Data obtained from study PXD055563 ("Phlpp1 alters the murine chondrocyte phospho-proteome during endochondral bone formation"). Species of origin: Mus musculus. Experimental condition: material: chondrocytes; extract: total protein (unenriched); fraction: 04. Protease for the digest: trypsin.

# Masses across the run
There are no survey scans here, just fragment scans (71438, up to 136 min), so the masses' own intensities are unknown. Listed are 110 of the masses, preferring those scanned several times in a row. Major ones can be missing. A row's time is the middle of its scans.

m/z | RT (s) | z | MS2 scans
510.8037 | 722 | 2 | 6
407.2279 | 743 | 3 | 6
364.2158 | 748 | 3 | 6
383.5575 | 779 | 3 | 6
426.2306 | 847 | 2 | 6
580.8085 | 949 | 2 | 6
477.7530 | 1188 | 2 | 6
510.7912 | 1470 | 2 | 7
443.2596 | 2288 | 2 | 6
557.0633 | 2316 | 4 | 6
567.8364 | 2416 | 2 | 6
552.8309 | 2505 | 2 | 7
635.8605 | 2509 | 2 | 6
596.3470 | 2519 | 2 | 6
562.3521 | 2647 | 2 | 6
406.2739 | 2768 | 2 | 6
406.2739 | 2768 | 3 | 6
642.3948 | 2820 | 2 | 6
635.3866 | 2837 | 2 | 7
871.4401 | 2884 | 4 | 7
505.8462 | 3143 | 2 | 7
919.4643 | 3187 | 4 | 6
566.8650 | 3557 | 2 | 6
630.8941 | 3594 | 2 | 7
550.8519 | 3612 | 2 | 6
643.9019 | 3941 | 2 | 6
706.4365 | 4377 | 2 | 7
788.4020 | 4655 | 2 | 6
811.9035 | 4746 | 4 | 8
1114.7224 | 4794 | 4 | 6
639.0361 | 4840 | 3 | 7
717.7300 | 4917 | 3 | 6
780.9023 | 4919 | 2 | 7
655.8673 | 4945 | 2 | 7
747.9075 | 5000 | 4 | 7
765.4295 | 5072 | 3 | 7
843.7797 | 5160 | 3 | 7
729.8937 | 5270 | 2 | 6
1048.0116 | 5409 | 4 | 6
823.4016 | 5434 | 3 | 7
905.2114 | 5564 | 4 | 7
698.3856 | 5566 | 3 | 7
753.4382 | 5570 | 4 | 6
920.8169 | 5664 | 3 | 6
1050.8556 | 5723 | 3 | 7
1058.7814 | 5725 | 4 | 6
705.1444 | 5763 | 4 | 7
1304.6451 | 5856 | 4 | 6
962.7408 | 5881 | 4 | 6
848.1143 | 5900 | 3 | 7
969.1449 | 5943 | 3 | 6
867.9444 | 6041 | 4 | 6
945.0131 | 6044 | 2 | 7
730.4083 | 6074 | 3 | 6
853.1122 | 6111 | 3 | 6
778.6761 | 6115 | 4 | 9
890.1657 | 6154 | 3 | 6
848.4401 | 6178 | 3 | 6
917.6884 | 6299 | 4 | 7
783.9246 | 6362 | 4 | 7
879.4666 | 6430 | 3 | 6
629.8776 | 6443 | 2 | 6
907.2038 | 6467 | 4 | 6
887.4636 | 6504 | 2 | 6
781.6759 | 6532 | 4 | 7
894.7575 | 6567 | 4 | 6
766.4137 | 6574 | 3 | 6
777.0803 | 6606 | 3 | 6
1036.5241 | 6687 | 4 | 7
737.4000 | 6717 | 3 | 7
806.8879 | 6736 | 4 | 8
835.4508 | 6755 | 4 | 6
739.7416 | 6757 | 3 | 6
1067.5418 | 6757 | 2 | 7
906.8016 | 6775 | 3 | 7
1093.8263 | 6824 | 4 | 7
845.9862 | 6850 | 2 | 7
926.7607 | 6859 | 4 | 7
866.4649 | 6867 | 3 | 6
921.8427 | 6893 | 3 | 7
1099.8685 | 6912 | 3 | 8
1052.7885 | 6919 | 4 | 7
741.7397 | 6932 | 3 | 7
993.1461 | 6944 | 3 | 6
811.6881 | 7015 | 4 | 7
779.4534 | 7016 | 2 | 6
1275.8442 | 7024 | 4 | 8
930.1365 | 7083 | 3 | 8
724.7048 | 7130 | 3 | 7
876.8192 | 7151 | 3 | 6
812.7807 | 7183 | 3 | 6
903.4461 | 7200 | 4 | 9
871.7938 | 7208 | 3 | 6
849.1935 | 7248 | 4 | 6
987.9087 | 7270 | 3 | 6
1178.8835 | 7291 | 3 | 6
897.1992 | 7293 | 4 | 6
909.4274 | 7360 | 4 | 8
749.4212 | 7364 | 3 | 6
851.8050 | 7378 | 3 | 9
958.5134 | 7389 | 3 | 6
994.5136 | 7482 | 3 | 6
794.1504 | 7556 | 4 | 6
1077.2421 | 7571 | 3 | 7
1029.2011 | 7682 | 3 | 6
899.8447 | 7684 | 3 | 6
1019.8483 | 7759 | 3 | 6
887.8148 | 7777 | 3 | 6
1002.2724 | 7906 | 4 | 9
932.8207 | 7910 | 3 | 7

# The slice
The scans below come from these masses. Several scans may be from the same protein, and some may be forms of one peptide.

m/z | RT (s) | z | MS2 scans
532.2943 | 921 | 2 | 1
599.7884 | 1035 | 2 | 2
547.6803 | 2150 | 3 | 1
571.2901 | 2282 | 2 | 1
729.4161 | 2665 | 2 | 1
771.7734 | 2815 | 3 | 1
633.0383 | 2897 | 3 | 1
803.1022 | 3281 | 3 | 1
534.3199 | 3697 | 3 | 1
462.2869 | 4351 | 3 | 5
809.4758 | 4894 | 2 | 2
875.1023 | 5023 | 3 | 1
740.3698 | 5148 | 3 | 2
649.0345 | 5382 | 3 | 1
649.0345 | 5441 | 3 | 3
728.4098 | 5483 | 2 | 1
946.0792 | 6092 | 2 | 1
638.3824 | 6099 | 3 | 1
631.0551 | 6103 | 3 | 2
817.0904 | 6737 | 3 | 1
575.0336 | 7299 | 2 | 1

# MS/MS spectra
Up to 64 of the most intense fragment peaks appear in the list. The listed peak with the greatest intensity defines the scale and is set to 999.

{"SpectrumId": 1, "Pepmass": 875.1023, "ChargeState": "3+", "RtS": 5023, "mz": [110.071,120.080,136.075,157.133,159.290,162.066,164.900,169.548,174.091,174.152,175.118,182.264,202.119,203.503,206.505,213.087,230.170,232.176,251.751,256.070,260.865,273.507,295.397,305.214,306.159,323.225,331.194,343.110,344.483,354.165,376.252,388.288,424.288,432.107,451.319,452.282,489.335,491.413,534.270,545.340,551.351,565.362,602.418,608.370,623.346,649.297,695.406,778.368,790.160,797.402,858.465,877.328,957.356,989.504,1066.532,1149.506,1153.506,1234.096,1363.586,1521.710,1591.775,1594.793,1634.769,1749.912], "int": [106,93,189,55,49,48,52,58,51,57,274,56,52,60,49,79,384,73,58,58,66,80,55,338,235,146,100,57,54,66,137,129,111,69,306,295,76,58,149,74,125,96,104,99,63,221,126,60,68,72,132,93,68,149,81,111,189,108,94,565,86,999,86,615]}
Plausible peptides:
  [TMTpro]-FVGSYMIPDNEDRDDNK[TMTpro] (99%)
Protein: Semaphorin-3E (Sema3e, P70275)
Labelled peaks: 120.080 (immonium F), 136.075 (immonium Y), 305.214 (tag ion), 424.288 (a1), 451.319 (y1), 452.282 (b1), 551.351 (b2), 565.362 (y2), 608.370 (b3), 695.406 (b4), 858.465 (b5), 989.504 (b6), 1066.532 (y6), 1521.710 (y10)

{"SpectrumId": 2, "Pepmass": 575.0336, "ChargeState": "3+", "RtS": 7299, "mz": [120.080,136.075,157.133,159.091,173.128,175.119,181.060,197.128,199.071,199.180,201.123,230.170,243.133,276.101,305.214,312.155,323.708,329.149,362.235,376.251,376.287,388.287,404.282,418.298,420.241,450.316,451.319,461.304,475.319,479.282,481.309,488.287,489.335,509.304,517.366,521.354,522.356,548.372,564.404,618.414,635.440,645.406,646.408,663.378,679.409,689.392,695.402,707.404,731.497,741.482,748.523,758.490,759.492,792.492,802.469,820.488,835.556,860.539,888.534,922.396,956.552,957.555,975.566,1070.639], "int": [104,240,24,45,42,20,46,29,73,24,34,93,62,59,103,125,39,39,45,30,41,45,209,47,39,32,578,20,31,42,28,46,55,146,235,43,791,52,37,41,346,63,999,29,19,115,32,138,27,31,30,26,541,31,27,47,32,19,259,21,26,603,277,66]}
Plausible peptides:
  [TMTpro]-VLELESLLAK[TMTpro] (99%)
Protein: Hamartin (Tsc1, Q9EP53)
Labelled peaks: 173.128 (SL-28 internal), 201.123 (SL internal), 243.133 (LE internal), 305.214 (tag ion), 376.287 (a1), 404.282 (b1), 451.319 (y1), 517.366 (b2), 522.356 (y2), 618.414 (a3), 635.440 (y3), 646.408 (b3), 731.497 (y4-17), 741.482 (b4-18), 748.523 (y4), 759.492 (b4), 835.556 (y5), 860.539 (a5), 888.534 (b5), 957.555 (b6-18), 975.566 (b6), 1070.639 (b7-18)

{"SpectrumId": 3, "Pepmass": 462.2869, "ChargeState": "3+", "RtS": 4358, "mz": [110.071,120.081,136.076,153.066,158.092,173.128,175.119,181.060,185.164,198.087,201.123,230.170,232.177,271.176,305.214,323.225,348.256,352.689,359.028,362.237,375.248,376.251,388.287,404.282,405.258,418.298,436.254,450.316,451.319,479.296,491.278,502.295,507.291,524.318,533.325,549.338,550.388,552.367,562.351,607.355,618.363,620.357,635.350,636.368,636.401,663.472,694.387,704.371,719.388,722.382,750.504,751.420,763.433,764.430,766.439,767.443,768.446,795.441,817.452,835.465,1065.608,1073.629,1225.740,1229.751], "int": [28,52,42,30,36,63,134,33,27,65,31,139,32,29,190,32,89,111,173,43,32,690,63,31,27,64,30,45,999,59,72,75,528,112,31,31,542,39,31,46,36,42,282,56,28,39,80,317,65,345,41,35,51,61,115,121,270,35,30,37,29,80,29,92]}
Plausible peptides:
  [TMTpro]-AMQSLVK[TMTpro] (99%)
Protein: Charged multivesicular body protein 3 (Chmp3, Q9CQ10)
Labelled peaks: 173.128 (SL-28 internal), 201.123 (SL internal), 305.214 (tag ion), 348.256 (a1), 376.251 (b1), 451.319 (y1), 479.296 (a2), 507.291 (b2), 550.388 (y2), 607.355 (a3), 635.350 (b3), 663.472 (y3), 694.387 (a4), 704.371 (b4-18), 722.382 (b4), 750.504 (y4), 817.452 (b5-18), 835.465 (b5)

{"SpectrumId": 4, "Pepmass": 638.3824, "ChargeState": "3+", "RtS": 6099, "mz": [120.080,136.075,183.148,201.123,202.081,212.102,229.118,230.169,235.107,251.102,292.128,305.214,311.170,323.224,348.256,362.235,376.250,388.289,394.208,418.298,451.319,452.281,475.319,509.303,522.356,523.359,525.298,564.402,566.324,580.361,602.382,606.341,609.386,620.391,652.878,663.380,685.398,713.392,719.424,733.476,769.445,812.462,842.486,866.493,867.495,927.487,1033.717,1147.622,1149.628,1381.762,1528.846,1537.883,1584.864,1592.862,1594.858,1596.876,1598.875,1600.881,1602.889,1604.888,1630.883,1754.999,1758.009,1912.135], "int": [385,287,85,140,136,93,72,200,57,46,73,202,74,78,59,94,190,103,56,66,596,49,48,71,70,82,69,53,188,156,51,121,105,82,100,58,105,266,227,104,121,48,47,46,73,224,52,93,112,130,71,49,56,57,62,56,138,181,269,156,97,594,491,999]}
Plausible peptides: no confident match

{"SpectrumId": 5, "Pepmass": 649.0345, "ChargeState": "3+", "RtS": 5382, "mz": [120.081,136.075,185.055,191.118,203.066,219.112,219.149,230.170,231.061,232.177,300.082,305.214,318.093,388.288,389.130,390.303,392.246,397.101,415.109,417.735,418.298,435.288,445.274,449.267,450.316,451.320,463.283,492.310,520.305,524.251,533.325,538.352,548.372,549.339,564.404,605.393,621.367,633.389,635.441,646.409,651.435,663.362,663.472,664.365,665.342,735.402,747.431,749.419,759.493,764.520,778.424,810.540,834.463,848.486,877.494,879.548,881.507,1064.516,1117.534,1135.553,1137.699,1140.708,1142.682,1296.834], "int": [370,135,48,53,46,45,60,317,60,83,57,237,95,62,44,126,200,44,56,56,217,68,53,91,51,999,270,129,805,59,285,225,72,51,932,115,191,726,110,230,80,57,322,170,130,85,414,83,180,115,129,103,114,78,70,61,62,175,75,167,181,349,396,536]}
Plausible peptides:
  [TMTpro]-SGALNSN[Deamidated]DAFVLK[TMTpro] (95%)
Protein: Gelsolin (Gsn, P13020)
Labelled peaks: 120.081 (immonium F), 185.055 (SN[Deamidated]-18 internal), 191.118 (AF-28 internal), 203.066 (SN[Deamidated] internal), 219.112 (AF internal), 231.061 (N[Deamidated]D internal), 300.082 (SN[Deamidated]D-18 internal), 305.214 (tag ion), 318.093 (SN[Deamidated]D internal), 389.130 (SN[Deamidated]DA internal), 392.246 (b1), 449.267 (b2), 451.320 (y1), 492.310 (a3), 520.305 (b3), 564.404 (y2), 605.393 (a4), 633.389 (b4), 663.472 (y3), 747.431 (b5), 810.540 (y4), 834.463 (b6), 1064.516 (b8), 1117.534 (b9-18), 1135.553 (b9)

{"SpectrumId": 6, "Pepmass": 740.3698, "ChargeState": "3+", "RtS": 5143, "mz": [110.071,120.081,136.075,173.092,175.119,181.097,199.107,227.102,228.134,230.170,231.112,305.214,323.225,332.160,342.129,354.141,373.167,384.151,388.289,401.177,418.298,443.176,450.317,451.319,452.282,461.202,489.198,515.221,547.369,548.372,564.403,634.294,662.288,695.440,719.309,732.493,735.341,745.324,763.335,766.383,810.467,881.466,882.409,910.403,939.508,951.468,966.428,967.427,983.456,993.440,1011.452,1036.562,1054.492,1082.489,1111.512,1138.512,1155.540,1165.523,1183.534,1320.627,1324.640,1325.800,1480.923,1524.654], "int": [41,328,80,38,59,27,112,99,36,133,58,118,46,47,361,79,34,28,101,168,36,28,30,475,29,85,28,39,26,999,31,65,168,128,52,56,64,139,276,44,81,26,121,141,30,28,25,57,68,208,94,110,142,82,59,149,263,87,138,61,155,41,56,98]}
Plausible peptides:
  REDGGFTFTATPEDFPK[TMTpro] (99%)
Protein: Transducin beta-like protein 2 (Tbl2, Q9R099)
Labelled peaks: 120.081 (immonium F), 173.092 (TA internal), 181.097 (TP-18 internal), 199.107 (TP internal), 227.102 (PE internal), 305.214 (tag ion), 342.129 (PED internal), 373.167 (b7-18^2), 384.151 (b3-17), 401.177 (b3), 443.176 (TPED internal), 451.319 (y1), 489.198 (PEDF internal), 515.221 (b5), 548.372 (y2), 634.294 (a6), 662.288 (b6), 695.440 (y3), 735.341 (a7), 745.324 (b7-18), 763.335 (b7), 810.467 (y4), 882.409 (a8), 910.403 (b8), 939.508 (y5), 983.456 (a9), 993.440 (b9-18), 1011.452 (b9), 1036.562 (y6), 1054.492 (a10), 1082.489 (b10), 1155.540 (a11), 1165.523 (b11-18), 1183.534 (b11), 1524.654 (b14)

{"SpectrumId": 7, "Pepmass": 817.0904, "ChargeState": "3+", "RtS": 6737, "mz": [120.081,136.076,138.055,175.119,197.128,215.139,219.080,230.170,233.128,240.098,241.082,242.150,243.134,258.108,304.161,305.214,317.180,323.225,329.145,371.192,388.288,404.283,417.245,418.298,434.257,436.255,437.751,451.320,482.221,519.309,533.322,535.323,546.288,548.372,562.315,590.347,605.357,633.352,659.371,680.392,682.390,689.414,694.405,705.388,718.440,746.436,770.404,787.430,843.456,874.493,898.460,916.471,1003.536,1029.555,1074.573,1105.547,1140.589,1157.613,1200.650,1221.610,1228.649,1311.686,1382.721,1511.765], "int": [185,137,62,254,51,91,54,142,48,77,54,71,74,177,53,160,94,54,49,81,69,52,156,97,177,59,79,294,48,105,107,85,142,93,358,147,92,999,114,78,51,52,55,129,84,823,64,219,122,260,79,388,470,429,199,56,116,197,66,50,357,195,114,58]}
Plausible peptides:
  [TMTpro]-EQALQEAM[Oxidation]AQLEQLELER (99%)
Protein: Switch-associated protein 70 (Swap70, Q6A028)
Labelled peaks: 175.119 (y1), 215.139 (LE-28 internal), 219.080 (AM[Oxidation] internal), 240.098 (QE-18 internal), 242.150 (LQ internal), 243.134 (LE internal), 258.108 (QE internal), 304.161 (y2), 305.214 (tag ion), 329.145 (QEA internal), 371.192 (LQE internal), 417.245 (y3), 434.257 (b1), 546.288 (y4), 562.315 (b2), 605.357 (a3), 633.352 (b3), 659.371 (y5), 718.440 (a4), 746.436 (b4), 770.404 (y6-17), 787.430 (y6), 874.493 (b5), 898.460 (y7-18), 916.471 (y7), 1003.536 (b6), 1029.555 (y8), 1074.573 (b7), 1140.589 (y9-17), 1157.613 (y9), 1221.610 (b8), 1228.649 (y10), 1311.686 (y11-64), 1382.721 (y12-64), 1511.765 (y13-64)
Probably mixed in: [TMTpro]-IDFYFDENPYFENK[TMTpro] (3+), giving 451.320 (y1), 533.322 (b2), 680.392 (b3), 694.405 (y3), 843.456 (b4), 1105.547 (b6)

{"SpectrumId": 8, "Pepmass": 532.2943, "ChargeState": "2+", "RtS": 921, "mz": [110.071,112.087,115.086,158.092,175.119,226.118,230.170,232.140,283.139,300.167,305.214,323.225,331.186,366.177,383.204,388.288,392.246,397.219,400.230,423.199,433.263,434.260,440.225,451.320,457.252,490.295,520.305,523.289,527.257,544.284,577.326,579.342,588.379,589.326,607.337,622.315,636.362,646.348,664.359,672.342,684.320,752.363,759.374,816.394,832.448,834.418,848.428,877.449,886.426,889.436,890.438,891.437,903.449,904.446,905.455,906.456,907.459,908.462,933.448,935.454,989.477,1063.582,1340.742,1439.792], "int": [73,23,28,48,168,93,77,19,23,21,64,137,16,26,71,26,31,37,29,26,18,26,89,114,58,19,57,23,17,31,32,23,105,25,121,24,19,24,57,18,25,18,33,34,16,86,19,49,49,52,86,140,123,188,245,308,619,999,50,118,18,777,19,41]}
Plausible peptides:
  [TMTpro]-SGAGSQPR (45%)
  something else (55%)
Protein: Homeobox protein unc-4 homolog (Uncx, O08934), if the peptide is right
Labelled peaks: 112.087 (immonium R-17), 158.092 (y1-17), 175.119 (y1), 305.214 (tag ion), 383.204 (y3-17), 392.246 (b1), 400.230 (y3), 520.305 (b3), 523.289 (precursor-18^2), 527.257 (y5-17), 544.284 (y5), 577.326 (b4), 636.362 (a5), 646.348 (b5-18), 664.359 (b5), 672.342 (y7), 1063.582 (precursor)

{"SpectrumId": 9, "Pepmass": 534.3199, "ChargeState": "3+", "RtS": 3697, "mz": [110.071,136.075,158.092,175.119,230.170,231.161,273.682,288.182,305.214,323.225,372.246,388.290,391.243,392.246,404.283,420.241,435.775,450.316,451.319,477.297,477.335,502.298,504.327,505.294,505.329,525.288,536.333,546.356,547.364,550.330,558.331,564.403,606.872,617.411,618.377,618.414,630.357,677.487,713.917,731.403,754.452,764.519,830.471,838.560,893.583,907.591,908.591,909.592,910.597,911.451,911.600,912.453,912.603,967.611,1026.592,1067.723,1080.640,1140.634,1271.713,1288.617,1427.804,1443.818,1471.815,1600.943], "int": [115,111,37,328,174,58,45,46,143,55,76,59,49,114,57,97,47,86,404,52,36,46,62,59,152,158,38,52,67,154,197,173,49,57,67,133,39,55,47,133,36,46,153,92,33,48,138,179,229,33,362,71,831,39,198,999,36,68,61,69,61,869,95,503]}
Plausible peptides:
  [TMTpro]-RNPVVTQLVDR (99%)
Protein: Carboxypeptidase D (Cpd, O89001)
Labelled peaks: 158.092 (y1-17), 175.119 (y1), 231.161 (b1^2), 288.182 (b2^2), 305.214 (tag ion), 435.775 (b5^2), 477.297 (b6-18^2), 502.298 (y4), 547.364 (a2), 550.330 (b7^2), 558.331 (b2-17), 606.872 (b8^2), 630.357 (y5), 713.917 (b10^2), 731.403 (y6), 754.452 (b4-17), 830.471 (y7), 1026.592 (y9), 1140.634 (y10), 1600.943 (precursor)

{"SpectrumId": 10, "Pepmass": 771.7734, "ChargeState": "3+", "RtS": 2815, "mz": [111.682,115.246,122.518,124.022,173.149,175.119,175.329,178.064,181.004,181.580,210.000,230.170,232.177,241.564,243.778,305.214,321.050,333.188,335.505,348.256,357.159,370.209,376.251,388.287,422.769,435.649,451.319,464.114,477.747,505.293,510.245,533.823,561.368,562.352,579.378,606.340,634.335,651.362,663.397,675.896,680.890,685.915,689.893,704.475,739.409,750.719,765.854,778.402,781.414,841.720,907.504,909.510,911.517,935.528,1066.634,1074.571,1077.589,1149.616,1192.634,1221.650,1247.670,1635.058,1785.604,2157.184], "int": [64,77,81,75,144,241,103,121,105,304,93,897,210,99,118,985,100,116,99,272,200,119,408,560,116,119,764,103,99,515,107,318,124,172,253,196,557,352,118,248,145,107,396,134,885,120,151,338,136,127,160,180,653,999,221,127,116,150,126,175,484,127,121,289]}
Plausible peptides:
  [TMTpro]-AEEK[TMTpro]PSQPVC[Carbamidomethyl]QK[TMTpro] (99%)
Protein: Transducin beta-like protein 2 (Tbl2, Q9R099)
Labelled peaks: 305.214 (tag ion), 348.256 (a1), 357.159 (PVC[Carbamidomethyl] internal), 370.209 (y3^2), 376.251 (b1), 451.319 (y1), 505.293 (b2), 533.823 (b4^2), 561.368 (y2-18), 562.352 (y2-17), 579.378 (y2), 606.340 (a3), 634.335 (b3), 680.890 (b7-18^2), 689.893 (b7^2), 739.409 (y3), 935.528 (y5), 1066.634 (b4), 1247.670 (y8)

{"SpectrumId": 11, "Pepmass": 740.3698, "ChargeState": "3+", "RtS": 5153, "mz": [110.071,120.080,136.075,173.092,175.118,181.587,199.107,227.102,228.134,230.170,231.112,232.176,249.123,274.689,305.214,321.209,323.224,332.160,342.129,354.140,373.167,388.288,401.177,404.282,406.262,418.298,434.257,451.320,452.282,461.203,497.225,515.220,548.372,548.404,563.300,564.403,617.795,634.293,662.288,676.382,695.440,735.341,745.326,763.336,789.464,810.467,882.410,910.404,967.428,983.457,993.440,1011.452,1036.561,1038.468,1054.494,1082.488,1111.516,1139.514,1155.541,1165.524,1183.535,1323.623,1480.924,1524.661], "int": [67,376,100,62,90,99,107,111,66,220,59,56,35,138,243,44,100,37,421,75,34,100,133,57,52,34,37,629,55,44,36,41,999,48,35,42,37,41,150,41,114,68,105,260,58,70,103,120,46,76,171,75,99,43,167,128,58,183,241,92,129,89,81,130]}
Same precursor as scan 6 and at about the same time. Shared peaks include scan 6's b10, b11, b14, y1, y2, y3, y4 and y6.
Plausible peptides:
  REDGGFTFTATPEDFPK[TMTpro] (99%)
Protein: Transducin beta-like protein 2 (Tbl2, Q9R099)
Labelled peaks: 120.080 (immonium F), 173.092 (TA internal), 199.107 (TP internal), 227.102 (PE internal), 231.112 (FT-18 internal), 249.123 (FT internal), 274.689 (y2^2), 305.214 (tag ion), 342.129 (PED internal), 373.167 (b7-18^2), 401.177 (b3), 451.320 (y1), 497.225 (b9-18^2), 515.220 (b5), 548.372 (y2), 634.293 (a6), 662.288 (b6), 695.440 (y3), 735.341 (a7), 745.326 (b7-18), 763.336 (b7), 810.467 (y4), 882.410 (a8), 910.404 (b8), 983.457 (a9), 993.440 (b9-18), 1011.452 (b9), 1036.561 (y6), 1054.494 (a10), 1082.488 (b10), 1155.541 (a11), 1165.524 (b11-18), 1183.535 (b11), 1524.661 (b14)

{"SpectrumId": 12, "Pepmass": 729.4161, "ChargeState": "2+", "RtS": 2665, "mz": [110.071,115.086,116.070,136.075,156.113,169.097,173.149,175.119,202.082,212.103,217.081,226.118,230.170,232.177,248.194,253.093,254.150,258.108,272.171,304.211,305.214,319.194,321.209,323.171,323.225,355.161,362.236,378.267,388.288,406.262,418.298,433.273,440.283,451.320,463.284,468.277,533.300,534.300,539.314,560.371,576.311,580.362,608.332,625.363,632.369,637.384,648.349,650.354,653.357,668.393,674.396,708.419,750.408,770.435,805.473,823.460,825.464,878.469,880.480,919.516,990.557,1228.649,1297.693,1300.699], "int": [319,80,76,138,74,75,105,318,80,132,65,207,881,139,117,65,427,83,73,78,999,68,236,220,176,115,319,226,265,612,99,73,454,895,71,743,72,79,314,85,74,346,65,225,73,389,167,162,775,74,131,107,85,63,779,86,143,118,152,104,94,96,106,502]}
Plausible peptides:
  [TMTpro]-YANPQEK[TMTpro] (99%)
Protein: Semaphorin-3E (Sema3e, P70275)
Labelled peaks: 136.075 (immonium Y), 305.214 (tag ion), 355.161 (PQE internal), 440.283 (a1), 451.320 (y1), 468.277 (b1), 539.314 (b2), 580.362 (y2), 625.363 (a3), 653.357 (b3), 708.419 (y3), 750.408 (b4), 805.473 (y4), 878.469 (b5), 919.516 (y5), 990.557 (y6)

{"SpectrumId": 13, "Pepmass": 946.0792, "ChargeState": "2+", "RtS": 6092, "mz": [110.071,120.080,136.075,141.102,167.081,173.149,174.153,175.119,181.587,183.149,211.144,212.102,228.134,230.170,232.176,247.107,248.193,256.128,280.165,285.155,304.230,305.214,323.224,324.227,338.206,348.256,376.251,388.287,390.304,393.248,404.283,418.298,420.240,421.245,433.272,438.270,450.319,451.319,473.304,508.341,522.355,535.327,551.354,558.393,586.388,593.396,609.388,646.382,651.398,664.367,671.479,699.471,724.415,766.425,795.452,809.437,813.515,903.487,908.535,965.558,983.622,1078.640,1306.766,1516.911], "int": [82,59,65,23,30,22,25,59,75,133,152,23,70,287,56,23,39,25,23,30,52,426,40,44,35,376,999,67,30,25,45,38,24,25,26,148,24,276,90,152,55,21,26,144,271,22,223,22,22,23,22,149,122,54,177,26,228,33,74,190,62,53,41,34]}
Plausible peptides:
  [TMTpro]-APIINIGIADTGK[TMTpro] (99%)
Protein: Transducin beta-like protein 2 (Tbl2, Q9R099)
Labelled peaks: 183.149 (PI-28 internal), 211.144 (PI internal), 228.134 (IN internal), 285.155 (NIG internal), 305.214 (tag ion), 324.227 (PII internal), 348.256 (a1), 376.251 (b1), 438.270 (PIIN internal), 451.319 (y1), 473.304 (b2), 508.341 (y2), 551.354 (PIINI internal), 558.393 (a3), 586.388 (b3), 609.388 (y3), 671.479 (a4), 699.471 (b4), 724.415 (y4), 795.452 (y5), 813.515 (b5), 908.535 (y6), 965.558 (y7), 983.622 (b7), 1078.640 (y8)

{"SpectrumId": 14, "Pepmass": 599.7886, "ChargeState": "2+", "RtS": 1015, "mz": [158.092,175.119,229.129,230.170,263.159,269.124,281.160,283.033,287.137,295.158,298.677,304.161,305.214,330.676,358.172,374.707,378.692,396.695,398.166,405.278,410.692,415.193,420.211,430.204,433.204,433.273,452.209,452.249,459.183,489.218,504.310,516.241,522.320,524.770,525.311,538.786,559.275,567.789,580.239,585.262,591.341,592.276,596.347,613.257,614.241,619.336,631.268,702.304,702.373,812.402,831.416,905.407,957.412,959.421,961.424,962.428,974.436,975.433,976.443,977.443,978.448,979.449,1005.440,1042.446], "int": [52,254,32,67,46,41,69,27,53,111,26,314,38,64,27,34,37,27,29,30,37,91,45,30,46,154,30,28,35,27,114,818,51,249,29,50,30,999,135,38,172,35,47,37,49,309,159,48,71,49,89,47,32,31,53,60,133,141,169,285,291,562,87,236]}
Plausible peptides:
  [TMTpro]-QAN[Deamidated]M[Oxidation]EER (99%)
Protein: Gelsolin (Gsn, P13020)
Labelled peaks: 158.092 (y1-17), 175.119 (y1), 287.137 (y2-17), 304.161 (y2), 305.214 (tag ion), 405.278 (a1), 415.193 (y3-18), 433.204 (y3), 433.273 (b1), 504.310 (b2), 516.241 (y4-64), 567.789 (precursor-64^2), 580.239 (y4), 591.341 (a3), 619.336 (b3), 631.268 (y5-64), 702.304 (y6-64), 702.373 (b4-64), 831.416 (b5-64)

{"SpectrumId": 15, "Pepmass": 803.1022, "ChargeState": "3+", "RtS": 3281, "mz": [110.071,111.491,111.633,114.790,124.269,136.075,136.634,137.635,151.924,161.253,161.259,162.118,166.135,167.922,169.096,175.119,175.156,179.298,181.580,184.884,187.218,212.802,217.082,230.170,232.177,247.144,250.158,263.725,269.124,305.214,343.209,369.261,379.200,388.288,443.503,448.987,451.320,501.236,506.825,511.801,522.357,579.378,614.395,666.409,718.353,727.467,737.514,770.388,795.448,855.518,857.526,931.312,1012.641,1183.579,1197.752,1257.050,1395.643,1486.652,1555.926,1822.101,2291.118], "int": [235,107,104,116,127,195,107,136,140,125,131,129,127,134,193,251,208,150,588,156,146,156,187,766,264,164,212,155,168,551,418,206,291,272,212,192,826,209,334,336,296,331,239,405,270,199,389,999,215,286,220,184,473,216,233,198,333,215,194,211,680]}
Plausible peptides:
  [TMTpro]-K[TMTpro]FQPDGESDESGAK[TMTpro] (99%)
Protein: Pumilio homolog 3 (Pum3, Q8BKS9)
Labelled peaks: 305.214 (tag ion), 369.261 (b1^2), 451.320 (y1), 506.825 (b3^2), 522.357 (y2), 579.378 (y3), 666.409 (y4), 737.514 (b1), 795.448 (y5), 1012.641 (b3), 1183.579 (y9), 1395.643 (y11)

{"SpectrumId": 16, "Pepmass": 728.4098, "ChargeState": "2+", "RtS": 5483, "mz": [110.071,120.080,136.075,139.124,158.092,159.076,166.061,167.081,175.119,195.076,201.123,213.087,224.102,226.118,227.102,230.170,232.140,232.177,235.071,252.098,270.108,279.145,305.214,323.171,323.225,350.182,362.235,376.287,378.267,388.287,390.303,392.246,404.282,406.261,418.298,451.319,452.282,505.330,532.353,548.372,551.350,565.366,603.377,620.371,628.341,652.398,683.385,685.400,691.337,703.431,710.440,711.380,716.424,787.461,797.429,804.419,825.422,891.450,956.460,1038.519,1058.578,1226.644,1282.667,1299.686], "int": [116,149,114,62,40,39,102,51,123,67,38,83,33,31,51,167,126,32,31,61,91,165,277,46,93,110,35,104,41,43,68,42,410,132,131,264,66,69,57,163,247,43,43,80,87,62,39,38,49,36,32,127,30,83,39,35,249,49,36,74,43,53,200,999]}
Plausible peptides:
  [TMTpro]-LFSIGSSVEGR (90%)
Protein: Carboxypeptidase D (Cpd, O89001)
Labelled peaks: 120.080 (immonium F), 158.092 (y1-17), 175.119 (y1), 232.140 (y2), 305.214 (tag ion), 390.303 (a1), 418.298 (b1), 565.366 (b2), 652.398 (b3), 691.337 (y7), 804.419 (y8), 891.450 (y9), 1038.519 (y10)

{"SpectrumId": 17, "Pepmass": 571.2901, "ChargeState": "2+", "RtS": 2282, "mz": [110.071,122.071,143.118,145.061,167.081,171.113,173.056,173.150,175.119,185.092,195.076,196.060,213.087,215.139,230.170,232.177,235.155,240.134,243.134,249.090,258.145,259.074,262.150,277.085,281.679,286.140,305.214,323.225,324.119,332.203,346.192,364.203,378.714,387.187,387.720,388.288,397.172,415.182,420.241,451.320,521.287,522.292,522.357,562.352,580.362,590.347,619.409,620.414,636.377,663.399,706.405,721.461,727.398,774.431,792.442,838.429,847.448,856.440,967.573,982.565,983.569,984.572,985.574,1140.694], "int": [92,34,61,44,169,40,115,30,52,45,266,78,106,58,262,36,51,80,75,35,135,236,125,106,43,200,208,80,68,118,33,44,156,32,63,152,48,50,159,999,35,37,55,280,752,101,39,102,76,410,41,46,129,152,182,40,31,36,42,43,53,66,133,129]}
Plausible peptides:
  DGLEM[Oxidation]EK[TMTpro] (99%)
Protein: Translationally-controlled tumor protein (Tpt1, P63028)
Labelled peaks: 145.061 (a2), 173.056 (b2), 258.145 (a3), 286.140 (b3), 305.214 (tag ion), 387.187 (a4), 397.172 (b4-18), 415.182 (b4), 451.320 (y1), 562.352 (y2-18), 580.362 (y2), 663.399 (y3-64), 727.398 (y3), 792.442 (y4-64), 838.429 (y4-18), 856.440 (y4)

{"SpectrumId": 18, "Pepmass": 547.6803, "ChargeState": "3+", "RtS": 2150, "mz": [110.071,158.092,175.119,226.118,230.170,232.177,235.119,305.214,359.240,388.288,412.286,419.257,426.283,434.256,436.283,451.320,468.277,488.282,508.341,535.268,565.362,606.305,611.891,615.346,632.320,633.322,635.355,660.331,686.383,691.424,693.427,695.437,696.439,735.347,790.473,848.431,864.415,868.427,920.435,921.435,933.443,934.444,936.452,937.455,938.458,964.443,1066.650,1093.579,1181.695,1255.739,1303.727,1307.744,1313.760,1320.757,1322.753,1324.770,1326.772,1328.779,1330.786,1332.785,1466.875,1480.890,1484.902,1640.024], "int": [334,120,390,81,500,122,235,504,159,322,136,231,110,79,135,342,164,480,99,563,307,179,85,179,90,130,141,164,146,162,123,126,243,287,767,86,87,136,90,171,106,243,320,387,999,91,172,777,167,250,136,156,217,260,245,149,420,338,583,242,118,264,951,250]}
Plausible peptides:
  [TMTpro]-NK[TMTpro]PQGGK[TMTpro] (90%)
Protein: Pumilio homolog 3 (Pum3, Q8BKS9)
Labelled peaks: 305.214 (tag ion), 419.257 (b1), 426.283 (b2^2), 451.320 (y1), 508.341 (y2), 565.362 (y3), 611.891 (y6^2), 693.427 (y4), 790.473 (y5)
Probably mixed in: [TMTpro]-EGDELAR (2+), giving 175.119 (y1), 359.240 (y3), 488.282 (y4), 606.305 (b3), 660.331 (y6), 735.347 (b4), 848.431 (b5)

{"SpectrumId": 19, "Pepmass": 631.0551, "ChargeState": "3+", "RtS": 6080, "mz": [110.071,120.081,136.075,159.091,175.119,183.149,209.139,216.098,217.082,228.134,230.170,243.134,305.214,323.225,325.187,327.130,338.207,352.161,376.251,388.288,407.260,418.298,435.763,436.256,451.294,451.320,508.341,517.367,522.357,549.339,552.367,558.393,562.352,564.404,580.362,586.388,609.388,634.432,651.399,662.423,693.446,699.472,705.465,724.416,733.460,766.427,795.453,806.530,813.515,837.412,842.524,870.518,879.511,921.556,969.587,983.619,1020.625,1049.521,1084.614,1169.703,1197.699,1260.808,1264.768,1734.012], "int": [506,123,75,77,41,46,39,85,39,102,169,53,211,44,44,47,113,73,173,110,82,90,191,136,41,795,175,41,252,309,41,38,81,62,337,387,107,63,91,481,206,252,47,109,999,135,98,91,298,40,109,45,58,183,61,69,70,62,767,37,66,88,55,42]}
Same neutral mass as scan 13, at another charge and at about the same time. Shared peaks include scan 13's b4, b5, b7, y1, y2, y3, y4 and y5.
Plausible peptides:
  [TMTpro]-APIINIGIADTGK[TMTpro] (99%)
Protein: Transducin beta-like protein 2 (Tbl2, Q9R099)
Labelled peaks: 305.214 (tag ion), 376.251 (b1), 451.320 (y1), 508.341 (y2), 558.393 (a3), 586.388 (b3), 609.388 (y3), 699.472 (b4), 724.416 (y4), 795.453 (y5), 813.515 (b5), 983.619 (b7), 1264.768 (b10-18)
Probably mixed in: [TMTpro]-MLLAHVDLIEK[TMTpro] (3+), giving 549.339 (b2), 580.362 (y2), 662.423 (b3), 693.446 (y3), 733.460 (b4), 806.530 (y4), 870.518 (b5), 921.556 (y5), 969.587 (b6), 1020.625 (y6), 1084.614 (b7), 1197.699 (b8)

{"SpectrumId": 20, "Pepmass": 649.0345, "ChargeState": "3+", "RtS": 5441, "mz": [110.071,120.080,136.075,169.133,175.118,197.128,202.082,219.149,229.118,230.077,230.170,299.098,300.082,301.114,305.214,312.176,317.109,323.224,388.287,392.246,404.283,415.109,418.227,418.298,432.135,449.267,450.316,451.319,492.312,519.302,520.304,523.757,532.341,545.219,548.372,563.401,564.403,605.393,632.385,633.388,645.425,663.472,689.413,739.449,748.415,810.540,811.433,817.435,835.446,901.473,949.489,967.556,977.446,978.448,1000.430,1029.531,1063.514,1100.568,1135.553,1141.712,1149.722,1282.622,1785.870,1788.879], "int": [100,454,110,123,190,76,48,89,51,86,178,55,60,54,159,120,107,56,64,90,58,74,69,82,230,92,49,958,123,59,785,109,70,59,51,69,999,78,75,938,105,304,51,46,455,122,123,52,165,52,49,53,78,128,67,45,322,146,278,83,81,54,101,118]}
Same precursor as scan 5. A modification may sit on another residue here, which would move the fragments between the two sites. The peaks in common include that scan's b2, b3, b4, b9, y1, y2, y3 and y4.
Plausible peptides:
  [TMTpro]-SGALN[Deamidated]SNDAFVLK[TMTpro] (99%)
Protein: Gelsolin (Gsn, P13020)
Labelled peaks: 120.080 (immonium F), 202.082 (SN internal), 229.118 (LN[Deamidated] internal), 230.077 (ND internal), 299.098 (N[Deamidated]SN-18 internal), 301.114 (NDA internal), 305.214 (tag ion), 317.109 (N[Deamidated]SN internal), 392.246 (b1), 432.135 (N[Deamidated]SND internal), 449.267 (b2), 451.319 (y1), 492.312 (a3), 520.304 (b3), 564.403 (y2), 605.393 (a4), 633.388 (b4), 663.472 (y3), 748.415 (b5), 810.540 (y4), 817.435 (b6-18), 835.446 (b6), 949.489 (b7), 1135.553 (b9), 1282.622 (b10)

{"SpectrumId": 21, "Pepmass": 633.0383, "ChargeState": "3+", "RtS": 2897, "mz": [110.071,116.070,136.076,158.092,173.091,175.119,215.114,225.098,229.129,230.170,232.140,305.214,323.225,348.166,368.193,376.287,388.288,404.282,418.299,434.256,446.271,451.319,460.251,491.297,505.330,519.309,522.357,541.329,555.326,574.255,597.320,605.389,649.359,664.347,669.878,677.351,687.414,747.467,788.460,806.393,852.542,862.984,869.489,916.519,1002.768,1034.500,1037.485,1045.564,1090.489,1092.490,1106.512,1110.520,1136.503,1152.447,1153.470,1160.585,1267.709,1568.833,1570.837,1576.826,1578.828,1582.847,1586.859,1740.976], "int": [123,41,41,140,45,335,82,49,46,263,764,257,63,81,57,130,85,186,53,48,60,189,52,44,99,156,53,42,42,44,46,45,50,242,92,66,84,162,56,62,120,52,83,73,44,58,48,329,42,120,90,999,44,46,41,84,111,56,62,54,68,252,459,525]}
Plausible peptides:
  [TMTpro]-K[TMTpro]DEQTGAITVAR (99%)
Protein: MAGUK p55 subfamily member 7 (Mpp7, Q8BVD5)
Labelled peaks: 158.092 (y1-17), 175.119 (y1), 229.129 (y2-17), 305.214 (tag ion), 446.271 (y4), 491.297 (b3^2), 555.326 (b4^2), 669.878 (b7^2), 687.414 (y7), 788.460 (y8), 852.542 (b2), 916.519 (y9), 1045.564 (y10), 1160.585 (y11), 1267.709 (b6)

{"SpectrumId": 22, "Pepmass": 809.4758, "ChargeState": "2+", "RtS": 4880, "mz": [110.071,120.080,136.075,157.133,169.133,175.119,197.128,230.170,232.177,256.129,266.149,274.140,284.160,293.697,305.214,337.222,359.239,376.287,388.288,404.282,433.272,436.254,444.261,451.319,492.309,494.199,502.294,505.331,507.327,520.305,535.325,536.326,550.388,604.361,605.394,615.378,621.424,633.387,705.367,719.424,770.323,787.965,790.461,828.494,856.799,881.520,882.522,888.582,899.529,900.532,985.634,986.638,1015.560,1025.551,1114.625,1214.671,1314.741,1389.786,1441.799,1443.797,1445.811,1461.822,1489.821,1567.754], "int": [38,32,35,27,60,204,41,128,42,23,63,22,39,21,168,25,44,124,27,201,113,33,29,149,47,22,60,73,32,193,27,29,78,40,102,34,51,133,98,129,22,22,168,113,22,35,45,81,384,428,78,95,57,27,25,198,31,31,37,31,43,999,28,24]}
Plausible peptides: unknown

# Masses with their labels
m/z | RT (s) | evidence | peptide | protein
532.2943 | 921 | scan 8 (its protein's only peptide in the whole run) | [TMTpro]-SGAGSQPR (only a guess) | Uncx, if the peptide is right (rests on one peptide)
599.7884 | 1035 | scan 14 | [TMTpro]-QAN[Deamidated]M[Oxidation]EER | Gsn
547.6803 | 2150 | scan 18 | [TMTpro]-NK[TMTpro]PQGGK[TMTpro] | Pum3
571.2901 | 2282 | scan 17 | DGLEM[Oxidation]EK[TMTpro] | Tpt1
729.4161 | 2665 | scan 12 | [TMTpro]-YANPQEK[TMTpro] | Sema3e
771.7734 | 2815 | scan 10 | [TMTpro]-AEEK[TMTpro]PSQPVC[Carbamidomethyl]QK[TMTpro] | Tbl2
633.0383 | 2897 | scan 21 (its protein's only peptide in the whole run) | [TMTpro]-K[TMTpro]DEQTGAITVAR | Mpp7 (rests on one peptide)
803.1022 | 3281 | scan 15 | [TMTpro]-K[TMTpro]FQPDGESDESGAK[TMTpro] | Pum3
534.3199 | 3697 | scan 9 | [TMTpro]-RNPVVTQLVDR | Cpd
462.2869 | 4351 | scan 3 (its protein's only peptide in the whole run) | [TMTpro]-AMQSLVK[TMTpro] | Chmp3 (rests on one peptide)
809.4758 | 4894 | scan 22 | unlabelled | -
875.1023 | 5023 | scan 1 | [TMTpro]-FVGSYMIPDNEDRDDNK[TMTpro] | Sema3e
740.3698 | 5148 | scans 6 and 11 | REDGGFTFTATPEDFPK[TMTpro] | Tbl2
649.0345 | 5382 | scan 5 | [TMTpro]-SGALNSN[Deamidated]DAFVLK[TMTpro] | Gsn
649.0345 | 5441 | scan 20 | [TMTpro]-SGALN[Deamidated]SNDAFVLK[TMTpro] | Gsn
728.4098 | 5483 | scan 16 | [TMTpro]-LFSIGSSVEGR | Cpd
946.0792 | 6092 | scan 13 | [TMTpro]-APIINIGIADTGK[TMTpro] | Tbl2
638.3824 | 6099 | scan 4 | unlabelled | -
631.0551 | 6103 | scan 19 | [TMTpro]-APIINIGIADTGK[TMTpro] | Tbl2
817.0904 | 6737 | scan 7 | [TMTpro]-EQALQEAM[Oxidation]AQLEQLELER | Swap70
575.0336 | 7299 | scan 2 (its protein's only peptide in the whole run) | [TMTpro]-VLELESLLAK[TMTpro] | Tsc1 (rests on one peptide)

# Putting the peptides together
- Scans 1 and 12: 2 peptides of Semaphorin-3E (Sema3e, P70275). These scans cover residues 227-243 and 751-757 of its 775 residues.
- Scans 5, 14 and 20: 2 peptides of Gelsolin (Gsn, P13020). These scans cover residues 347-353 and 583-595 of its 780 residues.
- Scans 6, 10, 11, 13 and 19: 3 peptides of Transducin beta-like protein 2 (Tbl2, Q9R099). These scans cover residues 34-45, 165-181 and 185-197 of its 442 residues.
- Scans 9 and 16: 2 peptides of Carboxypeptidase D (Cpd, O89001). These scans cover residues 87-97 and 1014-1024 of its 1377 residues.
- Scans 15 and 18: 2 peptides of Pumilio homolog 3 (Pum3, Q8BKS9). These scans cover residues 69-75 and 92-105 of its 647 residues.